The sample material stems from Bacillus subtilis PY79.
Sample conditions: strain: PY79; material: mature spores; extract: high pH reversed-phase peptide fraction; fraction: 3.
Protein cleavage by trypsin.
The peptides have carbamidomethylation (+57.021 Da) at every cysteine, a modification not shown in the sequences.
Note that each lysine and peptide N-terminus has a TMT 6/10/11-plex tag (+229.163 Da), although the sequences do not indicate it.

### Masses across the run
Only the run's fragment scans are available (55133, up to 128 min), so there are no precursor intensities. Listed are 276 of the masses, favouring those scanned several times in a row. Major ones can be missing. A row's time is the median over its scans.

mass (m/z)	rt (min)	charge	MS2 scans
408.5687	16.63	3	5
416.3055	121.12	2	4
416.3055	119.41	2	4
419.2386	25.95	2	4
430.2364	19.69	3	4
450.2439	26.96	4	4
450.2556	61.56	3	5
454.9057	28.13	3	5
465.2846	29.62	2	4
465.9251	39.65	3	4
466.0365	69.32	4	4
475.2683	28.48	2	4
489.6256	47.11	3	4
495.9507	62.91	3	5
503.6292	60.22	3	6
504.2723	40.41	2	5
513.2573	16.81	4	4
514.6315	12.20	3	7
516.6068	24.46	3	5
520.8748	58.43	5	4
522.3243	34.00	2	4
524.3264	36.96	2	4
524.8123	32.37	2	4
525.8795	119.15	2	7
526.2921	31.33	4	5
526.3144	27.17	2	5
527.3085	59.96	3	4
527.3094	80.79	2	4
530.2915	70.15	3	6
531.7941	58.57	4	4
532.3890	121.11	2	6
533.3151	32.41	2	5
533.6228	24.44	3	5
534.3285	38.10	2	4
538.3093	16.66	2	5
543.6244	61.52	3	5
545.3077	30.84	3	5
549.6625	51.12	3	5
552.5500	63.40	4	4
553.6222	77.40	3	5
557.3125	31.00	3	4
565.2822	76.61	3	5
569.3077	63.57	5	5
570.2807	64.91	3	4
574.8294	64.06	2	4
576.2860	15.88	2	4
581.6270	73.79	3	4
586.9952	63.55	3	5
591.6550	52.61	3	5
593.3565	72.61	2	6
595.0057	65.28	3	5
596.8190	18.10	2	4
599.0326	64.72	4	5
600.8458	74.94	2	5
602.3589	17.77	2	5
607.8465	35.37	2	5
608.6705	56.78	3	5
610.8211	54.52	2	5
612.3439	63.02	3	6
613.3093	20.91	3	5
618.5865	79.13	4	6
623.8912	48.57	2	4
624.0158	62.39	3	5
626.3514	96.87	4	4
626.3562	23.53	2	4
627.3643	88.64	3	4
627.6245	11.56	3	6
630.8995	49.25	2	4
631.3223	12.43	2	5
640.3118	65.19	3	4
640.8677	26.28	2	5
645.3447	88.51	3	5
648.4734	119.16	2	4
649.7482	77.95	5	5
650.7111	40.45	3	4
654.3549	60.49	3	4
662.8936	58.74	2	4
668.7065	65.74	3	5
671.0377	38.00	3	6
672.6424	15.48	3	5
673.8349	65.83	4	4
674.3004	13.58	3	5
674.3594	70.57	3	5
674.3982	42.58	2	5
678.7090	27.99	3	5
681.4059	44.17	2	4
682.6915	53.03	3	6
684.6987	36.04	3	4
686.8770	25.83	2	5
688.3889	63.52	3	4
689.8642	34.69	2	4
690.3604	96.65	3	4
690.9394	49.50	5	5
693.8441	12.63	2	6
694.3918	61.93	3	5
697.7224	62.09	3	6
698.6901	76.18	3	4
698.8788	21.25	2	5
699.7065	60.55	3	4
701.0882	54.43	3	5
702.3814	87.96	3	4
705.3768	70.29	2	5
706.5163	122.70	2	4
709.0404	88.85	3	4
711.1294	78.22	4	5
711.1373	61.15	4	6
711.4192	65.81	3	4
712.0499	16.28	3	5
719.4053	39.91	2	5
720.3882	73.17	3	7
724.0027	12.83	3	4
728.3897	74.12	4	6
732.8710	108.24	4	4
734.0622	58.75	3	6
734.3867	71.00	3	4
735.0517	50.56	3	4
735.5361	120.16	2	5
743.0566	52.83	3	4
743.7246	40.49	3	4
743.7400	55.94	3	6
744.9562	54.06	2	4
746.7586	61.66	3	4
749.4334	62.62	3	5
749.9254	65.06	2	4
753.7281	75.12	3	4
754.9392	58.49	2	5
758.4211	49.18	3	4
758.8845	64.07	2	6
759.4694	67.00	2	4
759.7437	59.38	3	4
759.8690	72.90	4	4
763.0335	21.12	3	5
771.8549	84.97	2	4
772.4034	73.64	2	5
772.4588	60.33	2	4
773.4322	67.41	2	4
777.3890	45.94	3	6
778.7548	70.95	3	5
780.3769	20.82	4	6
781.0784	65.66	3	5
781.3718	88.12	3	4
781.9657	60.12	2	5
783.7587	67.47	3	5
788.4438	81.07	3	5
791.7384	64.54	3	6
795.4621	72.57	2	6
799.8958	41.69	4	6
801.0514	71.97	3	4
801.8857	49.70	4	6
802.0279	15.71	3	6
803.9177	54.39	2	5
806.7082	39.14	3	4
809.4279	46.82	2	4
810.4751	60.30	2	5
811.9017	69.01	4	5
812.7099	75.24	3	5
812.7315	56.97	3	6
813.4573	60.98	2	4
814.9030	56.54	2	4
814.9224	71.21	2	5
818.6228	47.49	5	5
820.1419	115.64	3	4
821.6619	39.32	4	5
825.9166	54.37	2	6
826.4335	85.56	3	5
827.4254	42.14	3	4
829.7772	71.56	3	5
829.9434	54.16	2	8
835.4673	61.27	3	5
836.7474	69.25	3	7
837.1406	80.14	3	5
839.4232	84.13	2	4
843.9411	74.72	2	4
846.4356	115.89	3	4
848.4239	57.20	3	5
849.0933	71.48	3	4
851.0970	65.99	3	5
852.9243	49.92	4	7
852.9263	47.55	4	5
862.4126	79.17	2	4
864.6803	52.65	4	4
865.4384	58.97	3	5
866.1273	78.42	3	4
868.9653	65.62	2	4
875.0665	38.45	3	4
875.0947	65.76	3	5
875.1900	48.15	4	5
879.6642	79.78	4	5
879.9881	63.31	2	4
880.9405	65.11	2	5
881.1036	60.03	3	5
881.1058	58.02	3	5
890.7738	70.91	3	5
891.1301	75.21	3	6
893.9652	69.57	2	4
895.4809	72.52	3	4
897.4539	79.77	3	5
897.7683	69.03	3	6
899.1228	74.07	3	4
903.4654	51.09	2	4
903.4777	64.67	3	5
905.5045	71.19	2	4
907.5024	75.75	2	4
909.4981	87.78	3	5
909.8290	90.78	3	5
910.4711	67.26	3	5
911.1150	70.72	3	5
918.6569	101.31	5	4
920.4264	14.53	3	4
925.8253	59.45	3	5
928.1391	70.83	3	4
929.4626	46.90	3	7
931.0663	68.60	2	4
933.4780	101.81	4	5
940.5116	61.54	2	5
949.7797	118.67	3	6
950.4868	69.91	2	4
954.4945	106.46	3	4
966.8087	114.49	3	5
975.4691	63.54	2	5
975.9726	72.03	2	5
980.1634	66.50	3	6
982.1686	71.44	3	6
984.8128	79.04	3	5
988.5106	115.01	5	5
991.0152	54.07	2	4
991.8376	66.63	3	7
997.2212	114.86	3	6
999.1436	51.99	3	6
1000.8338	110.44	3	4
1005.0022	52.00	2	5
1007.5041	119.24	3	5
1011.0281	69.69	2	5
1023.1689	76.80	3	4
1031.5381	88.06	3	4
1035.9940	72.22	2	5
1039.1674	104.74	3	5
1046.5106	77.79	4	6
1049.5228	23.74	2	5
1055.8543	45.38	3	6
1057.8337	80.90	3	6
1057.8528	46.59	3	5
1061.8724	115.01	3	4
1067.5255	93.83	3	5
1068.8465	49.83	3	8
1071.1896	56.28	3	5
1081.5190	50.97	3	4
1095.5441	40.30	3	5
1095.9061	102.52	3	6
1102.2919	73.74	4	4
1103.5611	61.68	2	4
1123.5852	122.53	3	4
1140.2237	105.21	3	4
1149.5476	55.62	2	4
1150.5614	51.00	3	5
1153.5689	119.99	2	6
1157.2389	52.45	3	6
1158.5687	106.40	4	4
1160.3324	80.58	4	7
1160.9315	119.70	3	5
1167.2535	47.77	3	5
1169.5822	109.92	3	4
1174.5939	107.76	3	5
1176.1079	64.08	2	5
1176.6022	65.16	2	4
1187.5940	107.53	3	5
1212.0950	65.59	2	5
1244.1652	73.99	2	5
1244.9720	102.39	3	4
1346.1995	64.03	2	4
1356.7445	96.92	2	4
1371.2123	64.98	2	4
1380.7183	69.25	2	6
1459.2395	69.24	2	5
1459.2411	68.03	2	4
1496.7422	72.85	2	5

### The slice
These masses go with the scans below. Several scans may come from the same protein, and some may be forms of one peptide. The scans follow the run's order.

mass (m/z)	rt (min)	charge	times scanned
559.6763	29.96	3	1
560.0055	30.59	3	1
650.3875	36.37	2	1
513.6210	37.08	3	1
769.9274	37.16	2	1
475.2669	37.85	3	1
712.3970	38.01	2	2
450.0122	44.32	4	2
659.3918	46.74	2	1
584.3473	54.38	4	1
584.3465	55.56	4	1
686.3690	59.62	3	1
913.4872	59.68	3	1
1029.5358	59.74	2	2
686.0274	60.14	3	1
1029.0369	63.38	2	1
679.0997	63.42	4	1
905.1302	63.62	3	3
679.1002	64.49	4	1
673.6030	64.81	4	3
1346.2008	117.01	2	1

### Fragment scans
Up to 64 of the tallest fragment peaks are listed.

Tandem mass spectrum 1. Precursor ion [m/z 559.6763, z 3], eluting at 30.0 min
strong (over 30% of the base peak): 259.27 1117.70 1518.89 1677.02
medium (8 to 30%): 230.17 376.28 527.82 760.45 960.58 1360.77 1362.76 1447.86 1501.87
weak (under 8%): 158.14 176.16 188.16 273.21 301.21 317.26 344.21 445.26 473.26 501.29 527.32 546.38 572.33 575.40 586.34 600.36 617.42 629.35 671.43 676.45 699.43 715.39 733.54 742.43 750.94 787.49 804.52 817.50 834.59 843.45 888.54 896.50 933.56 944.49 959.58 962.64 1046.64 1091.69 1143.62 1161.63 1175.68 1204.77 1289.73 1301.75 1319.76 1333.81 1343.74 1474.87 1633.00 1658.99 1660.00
Peptide: NELEQTKK - 90%
Interpreted peaks: 230.17 cleaved tag, 344.21 b1, 376.28 y1, 445.26 a2, 473.26 b2, 586.34 b3, 715.39 b4, 733.54 y2, 834.59 y3, 843.45 b5, 944.49 b6, 962.64 y4, 1091.69 y5, 1204.77 y6, 1301.75 b7, 1333.81 y7, 1677.02 parent

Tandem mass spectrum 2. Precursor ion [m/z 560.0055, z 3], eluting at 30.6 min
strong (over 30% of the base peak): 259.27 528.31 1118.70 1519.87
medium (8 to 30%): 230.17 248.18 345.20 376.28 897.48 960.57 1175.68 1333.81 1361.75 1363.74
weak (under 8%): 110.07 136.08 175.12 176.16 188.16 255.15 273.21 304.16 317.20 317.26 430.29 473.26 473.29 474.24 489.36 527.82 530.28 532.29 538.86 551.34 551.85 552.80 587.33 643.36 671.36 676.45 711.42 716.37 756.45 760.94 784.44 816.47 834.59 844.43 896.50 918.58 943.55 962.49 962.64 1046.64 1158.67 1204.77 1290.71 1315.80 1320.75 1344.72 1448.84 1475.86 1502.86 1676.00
Compared with scan 1, the neutral mass is about 0.99 Da heavier. Recurring here: scan 1's y1, y3, y4, y6 and y7. Moved by the same mass: that scan's b1 to 345.20, b2 to 474.24, b3 to 587.33, b4 to 716.37, b5 to 844.43.
Peptide: N(deam)ELEQTKK - 80%
Interpreted peaks: 230.17 cleaved tag, 317.20 a1, 345.20 b1, 376.28 y1, 474.24 b2, 587.33 b3, 643.36 b7-NH3++, 716.37 b4, 834.59 y3, 844.43 b5, 962.64 y4, 1204.77 y6, 1315.80 y7-H2O, 1333.81 y7

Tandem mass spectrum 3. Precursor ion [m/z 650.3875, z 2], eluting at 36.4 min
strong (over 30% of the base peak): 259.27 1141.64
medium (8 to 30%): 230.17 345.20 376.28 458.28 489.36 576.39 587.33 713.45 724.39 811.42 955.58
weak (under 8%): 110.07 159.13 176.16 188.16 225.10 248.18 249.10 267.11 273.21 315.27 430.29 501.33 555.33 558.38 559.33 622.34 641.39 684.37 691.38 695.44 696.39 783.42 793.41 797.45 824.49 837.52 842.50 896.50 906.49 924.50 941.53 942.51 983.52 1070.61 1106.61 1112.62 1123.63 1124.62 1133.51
Peptide: DIEHSLK - 99%
Interpreted peaks: 110.07 Imm-H, 225.10 int. HS, 230.17 cleaved tag, 249.10 int. EH-H2O, 267.11 int. EH, 345.20 b1, 376.28 y1, 430.29 a2, 458.28 b2, 489.36 y2, 558.38 y3-H2O, 559.33 a3, 576.39 y3, 587.33 b3, 641.39 parent-H2O++, 695.44 y4-H2O, 696.39 a4, 713.45 y4, 724.39 b4, 783.42 a5, 793.41 b5-H2O, 811.42 b5, 824.49 y5-H2O, 842.50 y5, 896.50 a6, 906.49 b6-H2O, 924.50 b6, 955.58 y6

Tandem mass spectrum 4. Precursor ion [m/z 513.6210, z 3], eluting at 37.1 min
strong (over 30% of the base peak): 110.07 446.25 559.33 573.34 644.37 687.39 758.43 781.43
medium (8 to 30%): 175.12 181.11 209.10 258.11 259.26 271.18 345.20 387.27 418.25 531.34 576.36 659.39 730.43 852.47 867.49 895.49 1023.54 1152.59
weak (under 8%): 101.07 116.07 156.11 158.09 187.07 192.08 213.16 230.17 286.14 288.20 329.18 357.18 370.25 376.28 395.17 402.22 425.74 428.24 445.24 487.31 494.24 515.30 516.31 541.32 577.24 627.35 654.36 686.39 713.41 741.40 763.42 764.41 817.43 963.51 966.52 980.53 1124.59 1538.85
Peptide: DTIQAHAGEVLR - 99%
Interpreted peaks: 101.07 Imm-Q, 110.07 Imm-H, 158.09 y1-NH3, 175.12 y1, 181.11 int. AH-CO, 187.07 int. GE, 209.10 int. AH, 213.16 int. VL, 230.17 cleaved tag, 258.11 int. AGE, 271.18 y2-NH3, 286.14 int. GEV, 288.20 y2, 345.20 b1, 357.18 int. AGEV, 370.25 y3-NH3, 387.27 y3, 395.17 int. HAGE, 418.25 a2, 428.24 b2-H2O, 446.25 b2, 516.31 y4, 531.34 a3, 541.32 b3-H2O, 559.33 b3, 573.34 y5, 627.35 y6-NH3, 644.37 y6, 659.39 a4, 687.39 b4, 730.43 a5, 741.40 b5-NH3, 758.43 b5, 763.42 y7-H2O, 764.41 y7-NH3, 781.43 y7, 852.47 y8, 867.49 a6, 895.49 b6, 963.51 y9-NH3, 966.52 b7, 980.53 y9, 1023.54 b8, 1124.59 a9, 1152.59 b9, 1538.85 parent

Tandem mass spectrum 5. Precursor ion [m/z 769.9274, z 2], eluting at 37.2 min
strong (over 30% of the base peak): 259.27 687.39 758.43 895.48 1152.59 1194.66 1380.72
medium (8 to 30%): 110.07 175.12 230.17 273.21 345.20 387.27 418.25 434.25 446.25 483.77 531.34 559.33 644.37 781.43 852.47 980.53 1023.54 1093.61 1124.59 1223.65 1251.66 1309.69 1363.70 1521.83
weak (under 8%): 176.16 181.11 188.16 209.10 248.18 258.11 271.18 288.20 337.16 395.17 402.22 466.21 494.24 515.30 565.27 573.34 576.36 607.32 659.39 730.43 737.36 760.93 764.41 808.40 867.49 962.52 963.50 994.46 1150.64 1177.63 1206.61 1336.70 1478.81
Same neutral mass as scan 4, in a different charge state and at about the same time. Recurring here: that scan's y1, y2, y3, y5, y6, y7, y8 and y9.
Peptide: DTIQAHAGEVLR - 99%
Interpreted peaks: 110.07 Imm-H, 175.12 y1, 181.11 int. AH-CO, 209.10 int. AH, 230.17 cleaved tag, 258.11 int. AGE, 271.18 y2-NH3, 288.20 y2, 337.16 int. QAH, 345.20 b1, 387.27 y3, 395.17 int. HAGE, 418.25 a2, 446.25 b2, 483.77 b7++, 531.34 a3, 559.33 b3, 573.34 y5, 644.37 y6, 659.39 a4, 687.39 b4, 730.43 a5, 758.43 b5, 760.93 parent-H2O++, 764.41 y7-NH3, 781.43 y7, 852.47 y8, 867.49 a6, 895.48 b6, 962.52 y9-H2O, 963.50 y9-NH3, 980.53 y9, 1023.54 b8, 1093.61 y10, 1124.59 a9, 1152.59 b9, 1177.63 y11-NH3, 1194.66 y11, 1223.65 a10, 1251.66 b10

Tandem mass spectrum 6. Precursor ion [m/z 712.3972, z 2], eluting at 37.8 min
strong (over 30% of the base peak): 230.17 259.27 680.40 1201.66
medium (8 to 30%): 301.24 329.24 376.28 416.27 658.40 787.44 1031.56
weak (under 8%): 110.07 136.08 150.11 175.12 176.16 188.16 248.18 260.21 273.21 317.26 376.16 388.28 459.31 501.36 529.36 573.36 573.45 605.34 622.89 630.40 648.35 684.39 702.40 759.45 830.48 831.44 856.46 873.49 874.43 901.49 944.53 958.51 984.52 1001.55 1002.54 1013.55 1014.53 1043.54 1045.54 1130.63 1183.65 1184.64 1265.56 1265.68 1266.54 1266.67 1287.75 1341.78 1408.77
Peptide: VSLEENM(ox)K - 99%
Interpreted peaks: 230.17 cleaved tag, 301.24 a1, 329.24 b1, 376.28 y1, 388.28 a2, 416.27 b2, 459.31 y2-CH4SO, 501.36 a3, 529.36 b3, 573.36 y3-CH4SO, 630.40 a4, 658.40 b4, 680.40 parent-CH4SO++, 702.40 y4-CH4SO, 759.45 a5, 787.44 b5, 831.44 y5-CH4SO, 873.49 a6, 901.49 b6, 944.53 y6-CH4SO, 984.52 b7-CH4SO, 1031.56 y7-CH4SO

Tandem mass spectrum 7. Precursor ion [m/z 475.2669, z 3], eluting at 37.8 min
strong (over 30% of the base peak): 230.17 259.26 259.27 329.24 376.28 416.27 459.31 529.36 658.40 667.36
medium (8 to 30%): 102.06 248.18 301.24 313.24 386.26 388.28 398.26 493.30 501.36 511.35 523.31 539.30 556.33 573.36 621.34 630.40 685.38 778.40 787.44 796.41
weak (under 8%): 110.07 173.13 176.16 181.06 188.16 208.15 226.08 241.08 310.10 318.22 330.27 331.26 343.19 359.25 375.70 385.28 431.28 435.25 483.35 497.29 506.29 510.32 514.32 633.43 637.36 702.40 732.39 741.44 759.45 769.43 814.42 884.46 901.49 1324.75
Same neutral mass as scan 6, at another charge and at about the same time. Recurring here: scan 6's b1, b2, b3, b4, b5, b6 and y1.
Peptide: VSLEENM(ox)K - 99%
Interpreted peaks: 102.06 Imm-E, 230.17 cleaved tag, 301.24 a1, 329.24 b1, 359.25 y1-NH3, 376.28 y1, 388.28 a2, 398.26 b2-H2O, 416.27 b2, 459.31 y2-CH4SO, 501.36 a3, 506.29 y2-NH3, 511.35 b3-H2O, 523.31 y2, 529.36 b3, 573.36 y3-CH4SO, 630.40 a4, 637.36 y3, 658.40 b4, 702.40 y4-CH4SO, 759.45 a5, 769.43 b5-H2O, 787.44 b5, 884.46 b6-NH3, 901.49 b6

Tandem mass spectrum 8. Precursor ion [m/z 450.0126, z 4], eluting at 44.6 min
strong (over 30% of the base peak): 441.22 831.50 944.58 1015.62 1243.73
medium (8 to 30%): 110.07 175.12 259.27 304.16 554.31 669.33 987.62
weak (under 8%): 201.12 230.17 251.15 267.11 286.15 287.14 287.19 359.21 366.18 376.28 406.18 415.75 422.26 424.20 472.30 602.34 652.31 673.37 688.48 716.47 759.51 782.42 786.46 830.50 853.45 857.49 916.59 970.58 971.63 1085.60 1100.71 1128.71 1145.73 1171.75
Peptide: EKDIALDLHER - 99%
Interpreted peaks: 110.07 Imm-H, 175.12 y1, 230.17 cleaved tag, 251.15 int. LH, 267.11 int. HE, 286.15 y2-H2O, 287.14 y2-NH3, 304.16 y2, 359.21 b1, 366.18 int. DLH, 424.20 y3-NH3, 441.22 y3, 554.31 y4, 652.31 y5-NH3, 669.33 y5, 688.48 a2, 716.47 b2, 782.42 y6, 831.50 b3, 853.45 y7, 916.59 a4, 944.58 b4, 1015.62 b5, 1100.71 a6, 1128.71 b6, 1243.73 b7

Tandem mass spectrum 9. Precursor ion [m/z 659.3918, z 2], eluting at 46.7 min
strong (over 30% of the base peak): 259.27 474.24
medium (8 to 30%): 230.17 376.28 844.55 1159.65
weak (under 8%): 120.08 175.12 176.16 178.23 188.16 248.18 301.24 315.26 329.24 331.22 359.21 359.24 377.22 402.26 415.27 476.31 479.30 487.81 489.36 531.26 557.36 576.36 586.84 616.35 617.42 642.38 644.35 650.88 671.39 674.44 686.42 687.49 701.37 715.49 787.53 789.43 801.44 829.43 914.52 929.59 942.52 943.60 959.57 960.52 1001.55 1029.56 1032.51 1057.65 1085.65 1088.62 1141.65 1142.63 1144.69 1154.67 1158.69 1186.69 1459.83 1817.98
Peptide: EN(deam)GLGQLK - 99%
Interpreted peaks: 230.17 cleaved tag, 331.22 a1, 359.21 b1, 376.28 y1, 474.24 b2, 489.36 y2, 531.26 b3, 616.35 a4, 617.42 y3, 644.35 b4, 650.88 parent-NH3++, 674.44 y4, 701.37 b5, 787.53 y5, 801.44 a6, 829.43 b6, 844.55 y6, 914.52 a7, 942.52 b7, 959.57 y7

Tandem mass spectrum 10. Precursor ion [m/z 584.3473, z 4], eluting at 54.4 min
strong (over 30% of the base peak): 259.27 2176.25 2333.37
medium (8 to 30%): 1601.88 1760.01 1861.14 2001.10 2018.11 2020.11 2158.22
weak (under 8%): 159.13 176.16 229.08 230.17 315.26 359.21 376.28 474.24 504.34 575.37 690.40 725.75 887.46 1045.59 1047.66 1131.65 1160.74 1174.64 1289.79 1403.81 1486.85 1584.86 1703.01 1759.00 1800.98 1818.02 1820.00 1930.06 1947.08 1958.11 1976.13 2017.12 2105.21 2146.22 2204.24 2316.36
Peptide: EDVKDELKDAQK - 99%
Interpreted peaks: 230.17 cleaved tag, 359.21 b1, 376.28 y1, 474.24 b2, 504.34 y2, 575.37 y3, 690.40 y4, 1045.59 b5, 1047.66 y5, 1160.74 y6, 1174.64 b6, 1289.79 y7, 1760.01 b9, 1861.14 y10

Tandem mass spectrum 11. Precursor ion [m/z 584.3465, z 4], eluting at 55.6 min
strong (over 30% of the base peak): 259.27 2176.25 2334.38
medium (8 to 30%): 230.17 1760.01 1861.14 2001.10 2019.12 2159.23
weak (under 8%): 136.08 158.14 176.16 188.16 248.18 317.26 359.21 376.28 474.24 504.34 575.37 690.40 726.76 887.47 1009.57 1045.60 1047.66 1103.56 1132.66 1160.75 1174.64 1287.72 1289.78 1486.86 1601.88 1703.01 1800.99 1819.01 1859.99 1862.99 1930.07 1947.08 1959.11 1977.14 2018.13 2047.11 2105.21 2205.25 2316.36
The same precursor as scan 10. Shared peaks include that scan's y1, y2, y3, y4, y5, y6, y7 and y10.
Peptide: EDVKDELKDAQK - 99%
Interpreted peaks: 230.17 cleaved tag, 359.21 b1, 376.28 y1, 474.24 b2, 504.34 y2, 575.37 y3, 690.40 y4, 1045.60 b5, 1047.66 y5, 1160.75 y6, 1174.64 b6, 1287.72 b7, 1289.78 y7, 1760.01 b9, 1861.14 y10, 1959.11 b11, 2334.38 parent

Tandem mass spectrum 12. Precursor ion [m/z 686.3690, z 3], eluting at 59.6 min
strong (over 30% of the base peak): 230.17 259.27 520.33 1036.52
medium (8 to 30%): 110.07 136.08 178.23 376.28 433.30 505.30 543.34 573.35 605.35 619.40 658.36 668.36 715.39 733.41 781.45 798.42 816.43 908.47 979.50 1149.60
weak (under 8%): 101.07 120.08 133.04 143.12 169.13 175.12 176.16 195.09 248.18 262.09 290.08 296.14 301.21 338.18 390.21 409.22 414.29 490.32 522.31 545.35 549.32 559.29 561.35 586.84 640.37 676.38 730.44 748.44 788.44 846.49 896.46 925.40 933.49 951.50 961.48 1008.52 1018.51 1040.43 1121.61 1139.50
Peptide: AIEN(deam)GTYGICEVSGK - 90%
Interpreted peaks: 133.04 Imm-C(cam), 136.08 Imm-Y, 230.17 cleaved tag, 262.09 int. CE-CO, 290.08 int. CE, 301.21 b1, 376.28 y1, 414.29 b2, 433.30 y2, 520.33 y3, 543.34 b3, 619.40 y4, 658.36 b4, 715.39 b5, 730.44 y5-H2O, 748.44 y5, 788.44 a6, 798.42 b6-H2O, 816.43 b6, 908.47 y6, 951.50 a7, 961.48 b7-H2O, 979.50 b7, 1008.52 a8, 1018.51 b8-H2O, 1036.52 b8, 1121.61 a9, 1149.60 b9

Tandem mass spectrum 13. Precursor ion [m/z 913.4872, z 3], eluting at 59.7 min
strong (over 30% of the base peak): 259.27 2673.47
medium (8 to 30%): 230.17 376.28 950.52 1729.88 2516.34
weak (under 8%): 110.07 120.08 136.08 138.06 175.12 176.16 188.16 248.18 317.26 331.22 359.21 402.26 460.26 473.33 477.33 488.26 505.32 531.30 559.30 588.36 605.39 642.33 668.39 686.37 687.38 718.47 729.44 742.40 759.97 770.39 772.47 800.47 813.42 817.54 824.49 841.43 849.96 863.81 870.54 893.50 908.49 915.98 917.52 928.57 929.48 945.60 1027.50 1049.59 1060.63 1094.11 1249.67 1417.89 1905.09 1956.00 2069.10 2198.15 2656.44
Peptide: EEAM(ox)QAADETKDQVLQTK - 99%
Interpreted peaks: 230.17 cleaved tag, 331.22 a1, 359.21 b1, 376.28 y1, 460.26 a2, 477.33 y2, 488.26 b2, 531.30 a3, 559.30 b3, 588.36 y3-NH3, 605.39 y3, 642.33 b4-CH4SO, 718.47 y4, 759.97 y9++, 770.39 b5-CH4SO, 817.54 y5, 824.49 y10++, 841.43 b6-CH4SO, 917.52 y12++, 928.57 y6-NH3, 945.60 y6, 1027.50 b8-CH4SO, 1060.63 y7, 1417.89 y8, 1729.88 b12-CH4SO, 1905.09 y13, 2198.15 b16-CH4SO

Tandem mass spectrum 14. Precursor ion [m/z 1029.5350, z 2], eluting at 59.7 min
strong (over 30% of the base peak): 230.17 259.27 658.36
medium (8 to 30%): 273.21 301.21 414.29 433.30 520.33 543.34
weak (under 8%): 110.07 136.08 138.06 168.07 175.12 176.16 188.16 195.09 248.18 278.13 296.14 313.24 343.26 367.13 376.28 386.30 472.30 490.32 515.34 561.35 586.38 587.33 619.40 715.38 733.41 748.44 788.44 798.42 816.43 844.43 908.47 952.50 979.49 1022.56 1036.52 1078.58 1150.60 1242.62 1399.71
Peptide: AIEN(deam)GTYGICEVSGK via the M+1 peak - 90%
Interpreted peaks: 136.08 Imm-Y, 230.17 cleaved tag, 273.21 a1, 301.21 b1, 376.28 y1, 386.30 a2, 414.29 b2, 433.30 y2, 515.34 a3, 520.33 y3, 543.34 b3, 619.40 y4, 658.36 b4, 715.38 b5, 748.44 y5, 788.44 a6, 798.42 b6-H2O, 816.43 b6, 908.47 y6, 979.49 b7, 1036.52 b8, 1078.58 y8, 1399.71 y11

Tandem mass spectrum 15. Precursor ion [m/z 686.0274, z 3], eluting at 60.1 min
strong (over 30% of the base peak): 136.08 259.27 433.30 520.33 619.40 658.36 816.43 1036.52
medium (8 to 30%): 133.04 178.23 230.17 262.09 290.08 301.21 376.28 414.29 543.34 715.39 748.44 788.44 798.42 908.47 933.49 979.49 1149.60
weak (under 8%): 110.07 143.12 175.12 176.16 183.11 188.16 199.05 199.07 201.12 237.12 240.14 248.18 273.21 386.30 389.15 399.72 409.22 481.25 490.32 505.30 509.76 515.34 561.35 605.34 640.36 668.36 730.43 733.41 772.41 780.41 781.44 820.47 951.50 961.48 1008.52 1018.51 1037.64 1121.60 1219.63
Relative to scan 12, the neutral mass is about 1.02 Da lighter. The peaks in common include that scan's b2, b3, y1, y2, y3, y4, y5 and y6.
Peptide: AIENGTYGICEVSGK - 90%
Interpreted peaks: 133.04 Imm-C(cam), 136.08 Imm-Y, 230.17 cleaved tag, 262.09 int. CE-CO, 273.21 a1, 290.08 int. CE, 301.21 b1, 376.28 y1, 386.30 a2, 389.15 int. CEV, 414.29 b2, 433.30 y2, 515.34 a3, 520.33 y3, 543.34 b3, 619.40 y4, 730.43 y5-H2O, 748.44 y5, 798.42 b6-NH3, 908.47 y6, 961.48 b7-NH3, 1018.51 b8-NH3

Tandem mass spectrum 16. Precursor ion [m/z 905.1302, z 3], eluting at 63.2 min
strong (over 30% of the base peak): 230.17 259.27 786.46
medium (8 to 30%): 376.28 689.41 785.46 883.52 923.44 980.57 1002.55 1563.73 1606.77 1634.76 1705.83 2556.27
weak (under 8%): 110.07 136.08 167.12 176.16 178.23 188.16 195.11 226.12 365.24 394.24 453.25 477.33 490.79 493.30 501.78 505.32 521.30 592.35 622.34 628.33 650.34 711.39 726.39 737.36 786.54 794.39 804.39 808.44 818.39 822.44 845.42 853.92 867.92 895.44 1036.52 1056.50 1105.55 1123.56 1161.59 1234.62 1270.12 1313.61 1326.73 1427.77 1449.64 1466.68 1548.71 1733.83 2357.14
Peptide: unidentified

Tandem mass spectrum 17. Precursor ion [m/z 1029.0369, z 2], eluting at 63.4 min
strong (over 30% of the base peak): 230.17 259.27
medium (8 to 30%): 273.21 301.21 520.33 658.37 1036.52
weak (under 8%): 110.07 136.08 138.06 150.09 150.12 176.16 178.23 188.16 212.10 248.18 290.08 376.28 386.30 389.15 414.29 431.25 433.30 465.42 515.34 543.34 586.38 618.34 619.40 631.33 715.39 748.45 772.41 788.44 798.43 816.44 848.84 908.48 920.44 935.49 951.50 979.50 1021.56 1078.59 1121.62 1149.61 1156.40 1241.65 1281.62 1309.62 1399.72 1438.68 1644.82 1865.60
The same neutral mass as scan 12, in a different charge state, but 4 min later. Recurring here: that scan's b8, b9, y1, y2, y3, y4, y5 and y6.
Peptide: AIEN(deam)GTYGICEVSGK - 99%
Interpreted peaks: 136.08 Imm-Y, 230.17 cleaved tag, 273.21 a1, 290.08 int. CE, 301.21 b1, 376.28 y1, 386.30 a2, 389.15 int. CEV, 414.29 b2, 433.30 y2, 515.34 a3, 520.33 y3, 543.34 b3, 619.40 y4, 658.37 b4, 715.39 b5, 748.45 y5, 788.44 a6, 798.43 b6-H2O, 816.44 b6, 908.48 y6, 951.50 a7, 979.50 b7, 1021.56 y7, 1036.52 b8, 1078.59 y8, 1149.61 b9, 1241.65 y9, 1399.72 y11, 1438.68 b11

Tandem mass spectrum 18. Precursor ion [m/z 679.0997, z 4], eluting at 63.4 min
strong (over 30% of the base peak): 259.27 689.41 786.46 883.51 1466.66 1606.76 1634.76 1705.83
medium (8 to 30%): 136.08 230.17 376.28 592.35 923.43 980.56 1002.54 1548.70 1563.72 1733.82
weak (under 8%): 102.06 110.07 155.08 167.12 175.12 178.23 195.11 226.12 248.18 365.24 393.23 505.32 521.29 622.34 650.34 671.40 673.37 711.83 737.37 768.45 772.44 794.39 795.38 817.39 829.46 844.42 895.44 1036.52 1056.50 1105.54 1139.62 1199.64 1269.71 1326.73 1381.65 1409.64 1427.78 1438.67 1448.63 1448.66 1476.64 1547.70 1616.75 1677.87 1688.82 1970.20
Peptide: unknown

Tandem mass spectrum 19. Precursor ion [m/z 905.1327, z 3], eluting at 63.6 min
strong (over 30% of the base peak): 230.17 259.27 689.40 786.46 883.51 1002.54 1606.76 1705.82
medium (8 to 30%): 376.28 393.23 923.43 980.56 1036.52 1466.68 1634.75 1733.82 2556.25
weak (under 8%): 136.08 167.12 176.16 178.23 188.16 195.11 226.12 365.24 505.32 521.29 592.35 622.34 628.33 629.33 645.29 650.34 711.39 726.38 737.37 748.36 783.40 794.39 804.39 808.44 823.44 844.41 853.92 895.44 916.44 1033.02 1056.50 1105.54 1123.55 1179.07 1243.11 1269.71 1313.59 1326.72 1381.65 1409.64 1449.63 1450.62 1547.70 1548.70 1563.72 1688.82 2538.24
Peptide: unknown

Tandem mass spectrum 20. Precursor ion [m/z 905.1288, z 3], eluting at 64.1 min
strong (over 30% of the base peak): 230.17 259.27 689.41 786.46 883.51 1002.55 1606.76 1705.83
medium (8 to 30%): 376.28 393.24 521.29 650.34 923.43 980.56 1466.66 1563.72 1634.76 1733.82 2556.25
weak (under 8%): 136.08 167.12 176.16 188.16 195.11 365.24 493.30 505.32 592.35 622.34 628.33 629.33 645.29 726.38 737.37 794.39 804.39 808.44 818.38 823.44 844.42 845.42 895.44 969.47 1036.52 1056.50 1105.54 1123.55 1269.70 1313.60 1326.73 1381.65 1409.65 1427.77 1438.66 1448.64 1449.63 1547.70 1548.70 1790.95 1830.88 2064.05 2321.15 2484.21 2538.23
Peptide: no confident match

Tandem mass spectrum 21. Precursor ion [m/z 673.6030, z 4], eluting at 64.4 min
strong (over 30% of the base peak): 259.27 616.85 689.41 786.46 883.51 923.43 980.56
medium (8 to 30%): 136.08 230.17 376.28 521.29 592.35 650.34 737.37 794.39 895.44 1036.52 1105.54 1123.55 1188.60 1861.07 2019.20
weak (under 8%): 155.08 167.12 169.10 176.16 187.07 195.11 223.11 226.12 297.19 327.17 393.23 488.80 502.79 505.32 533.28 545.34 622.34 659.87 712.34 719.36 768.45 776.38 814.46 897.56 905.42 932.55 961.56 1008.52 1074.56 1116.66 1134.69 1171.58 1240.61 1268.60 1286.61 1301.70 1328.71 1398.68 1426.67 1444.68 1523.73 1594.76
Peptide: YQESGELSYTGPAVPPPPSEK - 99%
Interpreted peaks: 136.08 Imm-Y, 155.08 int. GP, 167.12 int. PP-CO, 169.10 int. PA, 187.07 int. GE, 195.11 int. PP, 226.12 int. GPA, 230.17 cleaved tag, 327.17 int. TGPA, 376.28 y1, 393.23 b1, 505.32 y2, 521.29 b2, 592.35 y3, 622.34 a3, 650.34 b3, 689.41 y4, 719.36 b4-H2O, 737.37 b4, 768.45 y5-H2O, 776.38 b5-H2O, 786.46 y5, 794.39 b5, 883.51 y6, 895.44 a6, 905.42 b6-H2O, 923.43 b6, 980.56 y7, 1008.52 a7, 1036.52 b7, 1105.54 b8-H2O, 1123.55 b8, 1268.60 b9-H2O, 1286.61 b9, 1426.67 b11-H2O, 1444.68 b11, 1523.73 b12-H2O, 1594.76 b13-H2O

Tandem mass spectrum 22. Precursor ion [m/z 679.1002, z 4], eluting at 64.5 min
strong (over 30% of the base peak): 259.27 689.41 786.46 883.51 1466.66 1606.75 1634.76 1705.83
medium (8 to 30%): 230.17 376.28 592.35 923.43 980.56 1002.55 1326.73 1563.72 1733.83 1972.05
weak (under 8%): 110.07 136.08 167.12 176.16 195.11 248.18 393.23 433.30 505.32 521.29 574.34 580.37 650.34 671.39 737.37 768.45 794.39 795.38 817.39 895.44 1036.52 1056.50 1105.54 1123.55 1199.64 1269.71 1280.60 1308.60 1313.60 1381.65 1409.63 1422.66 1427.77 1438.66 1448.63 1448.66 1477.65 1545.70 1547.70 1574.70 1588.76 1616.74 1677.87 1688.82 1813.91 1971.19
Peptide: unidentified

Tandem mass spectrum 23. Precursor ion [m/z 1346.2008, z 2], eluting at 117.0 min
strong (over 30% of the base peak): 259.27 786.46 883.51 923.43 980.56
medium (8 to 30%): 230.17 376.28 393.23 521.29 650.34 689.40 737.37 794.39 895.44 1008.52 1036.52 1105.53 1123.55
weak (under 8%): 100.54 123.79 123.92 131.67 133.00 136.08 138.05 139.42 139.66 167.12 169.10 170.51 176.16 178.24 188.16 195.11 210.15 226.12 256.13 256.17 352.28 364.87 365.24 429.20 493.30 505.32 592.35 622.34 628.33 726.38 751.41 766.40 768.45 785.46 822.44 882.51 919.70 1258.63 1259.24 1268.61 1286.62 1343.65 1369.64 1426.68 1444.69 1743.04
The same neutral mass as scan 21, in a different charge state, but 53 min later. Recurring here: scan 21's b11, y1, y2, y3, y4, y5, y6 and y7.
Peptide: YQESGELSYTGPAVPPPPSEK - 99%
Interpreted peaks: 136.08 Imm-Y, 167.12 int. PP-CO, 169.10 int. PA, 195.11 int. PP, 226.12 int. GPA, 230.17 cleaved tag, 256.13 int. TGP, 365.24 a1, 376.28 y1, 393.23 b1, 493.30 a2, 505.32 y2, 521.29 b2, 592.35 y3, 622.34 a3, 650.34 b3, 689.40 y4, 737.37 b4, 766.40 a5, 768.45 y5-H2O, 786.46 y5, 794.39 b5, 883.51 y6, 895.44 a6, 923.43 b6, 980.56 y7, 1008.52 a7, 1036.52 b7, 1105.53 b8-H2O, 1123.55 b8, 1268.61 b9-H2O, 1286.62 b9, 1369.64 b10-H2O, 1426.68 b11-H2O, 1444.69 b11

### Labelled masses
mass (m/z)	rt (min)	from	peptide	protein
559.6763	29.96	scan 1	NELEQTKK	yteA
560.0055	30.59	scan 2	N(deam)ELEQTKK (uncertain)	yteA, if the peptide is right
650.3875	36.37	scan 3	DIEHSLK	yteA
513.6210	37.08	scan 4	DTIQAHAGEVLR	cotA
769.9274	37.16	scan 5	DTIQAHAGEVLR	cotA
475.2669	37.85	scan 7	VSLEENM(ox)K	ykuU
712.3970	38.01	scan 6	VSLEENM(ox)K	ykuU
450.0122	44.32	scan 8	EKDIALDLHER	yteA
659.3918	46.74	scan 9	EN(deam)GLGQLK	ykuU
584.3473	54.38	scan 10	EDVKDELKDAQK	ytxH
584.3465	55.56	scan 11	EDVKDELKDAQK	ytxH
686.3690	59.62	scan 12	AIEN(deam)GTYGICEVSGK	yteA
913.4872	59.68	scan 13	EEAM(ox)QAADETKDQVLQTK	ytxH
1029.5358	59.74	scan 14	AIEN(deam)GTYGICEVSGK via the M+1 peak	yteA
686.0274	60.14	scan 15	AIENGTYGICEVSGK	yteA
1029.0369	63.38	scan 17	AIEN(deam)GTYGICEVSGK	yteA
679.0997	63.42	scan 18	unknown	-
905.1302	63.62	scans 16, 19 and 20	unknown	-
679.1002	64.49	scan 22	unknown	-
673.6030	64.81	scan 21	YQESGELSYTGPAVPPPPSEK	cotA
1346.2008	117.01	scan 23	YQESGELSYTGPAVPPPPSEK	cotA

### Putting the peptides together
- Scans 1, 3, 8, 12, 14, 15 and 17: 4 peptides of Uncharacterized protein YteA (yteA, P42408). These scans cover residues 12-19, 63-73 and 78-99 of its 239 residues. Scan 2 may belong here too.
- Scans 4, 5, 21 and 23: 2 peptides of Laccase (cotA, P07788). These scans cover residues 441-461 and 465-476 of its 513 residues.
- Scans 6, 7 and 9: 2 peptides of Putative peroxiredoxin YkuU (ykuU, O34564). These scans cover residues 27-34 and 94-101 of its 180 residues.
- Scans 10, 11 and 13: 2 peptides of Uncharacterized protein YtxH (ytxH, P40780). These scans cover residues 115-144 of its 151 residues.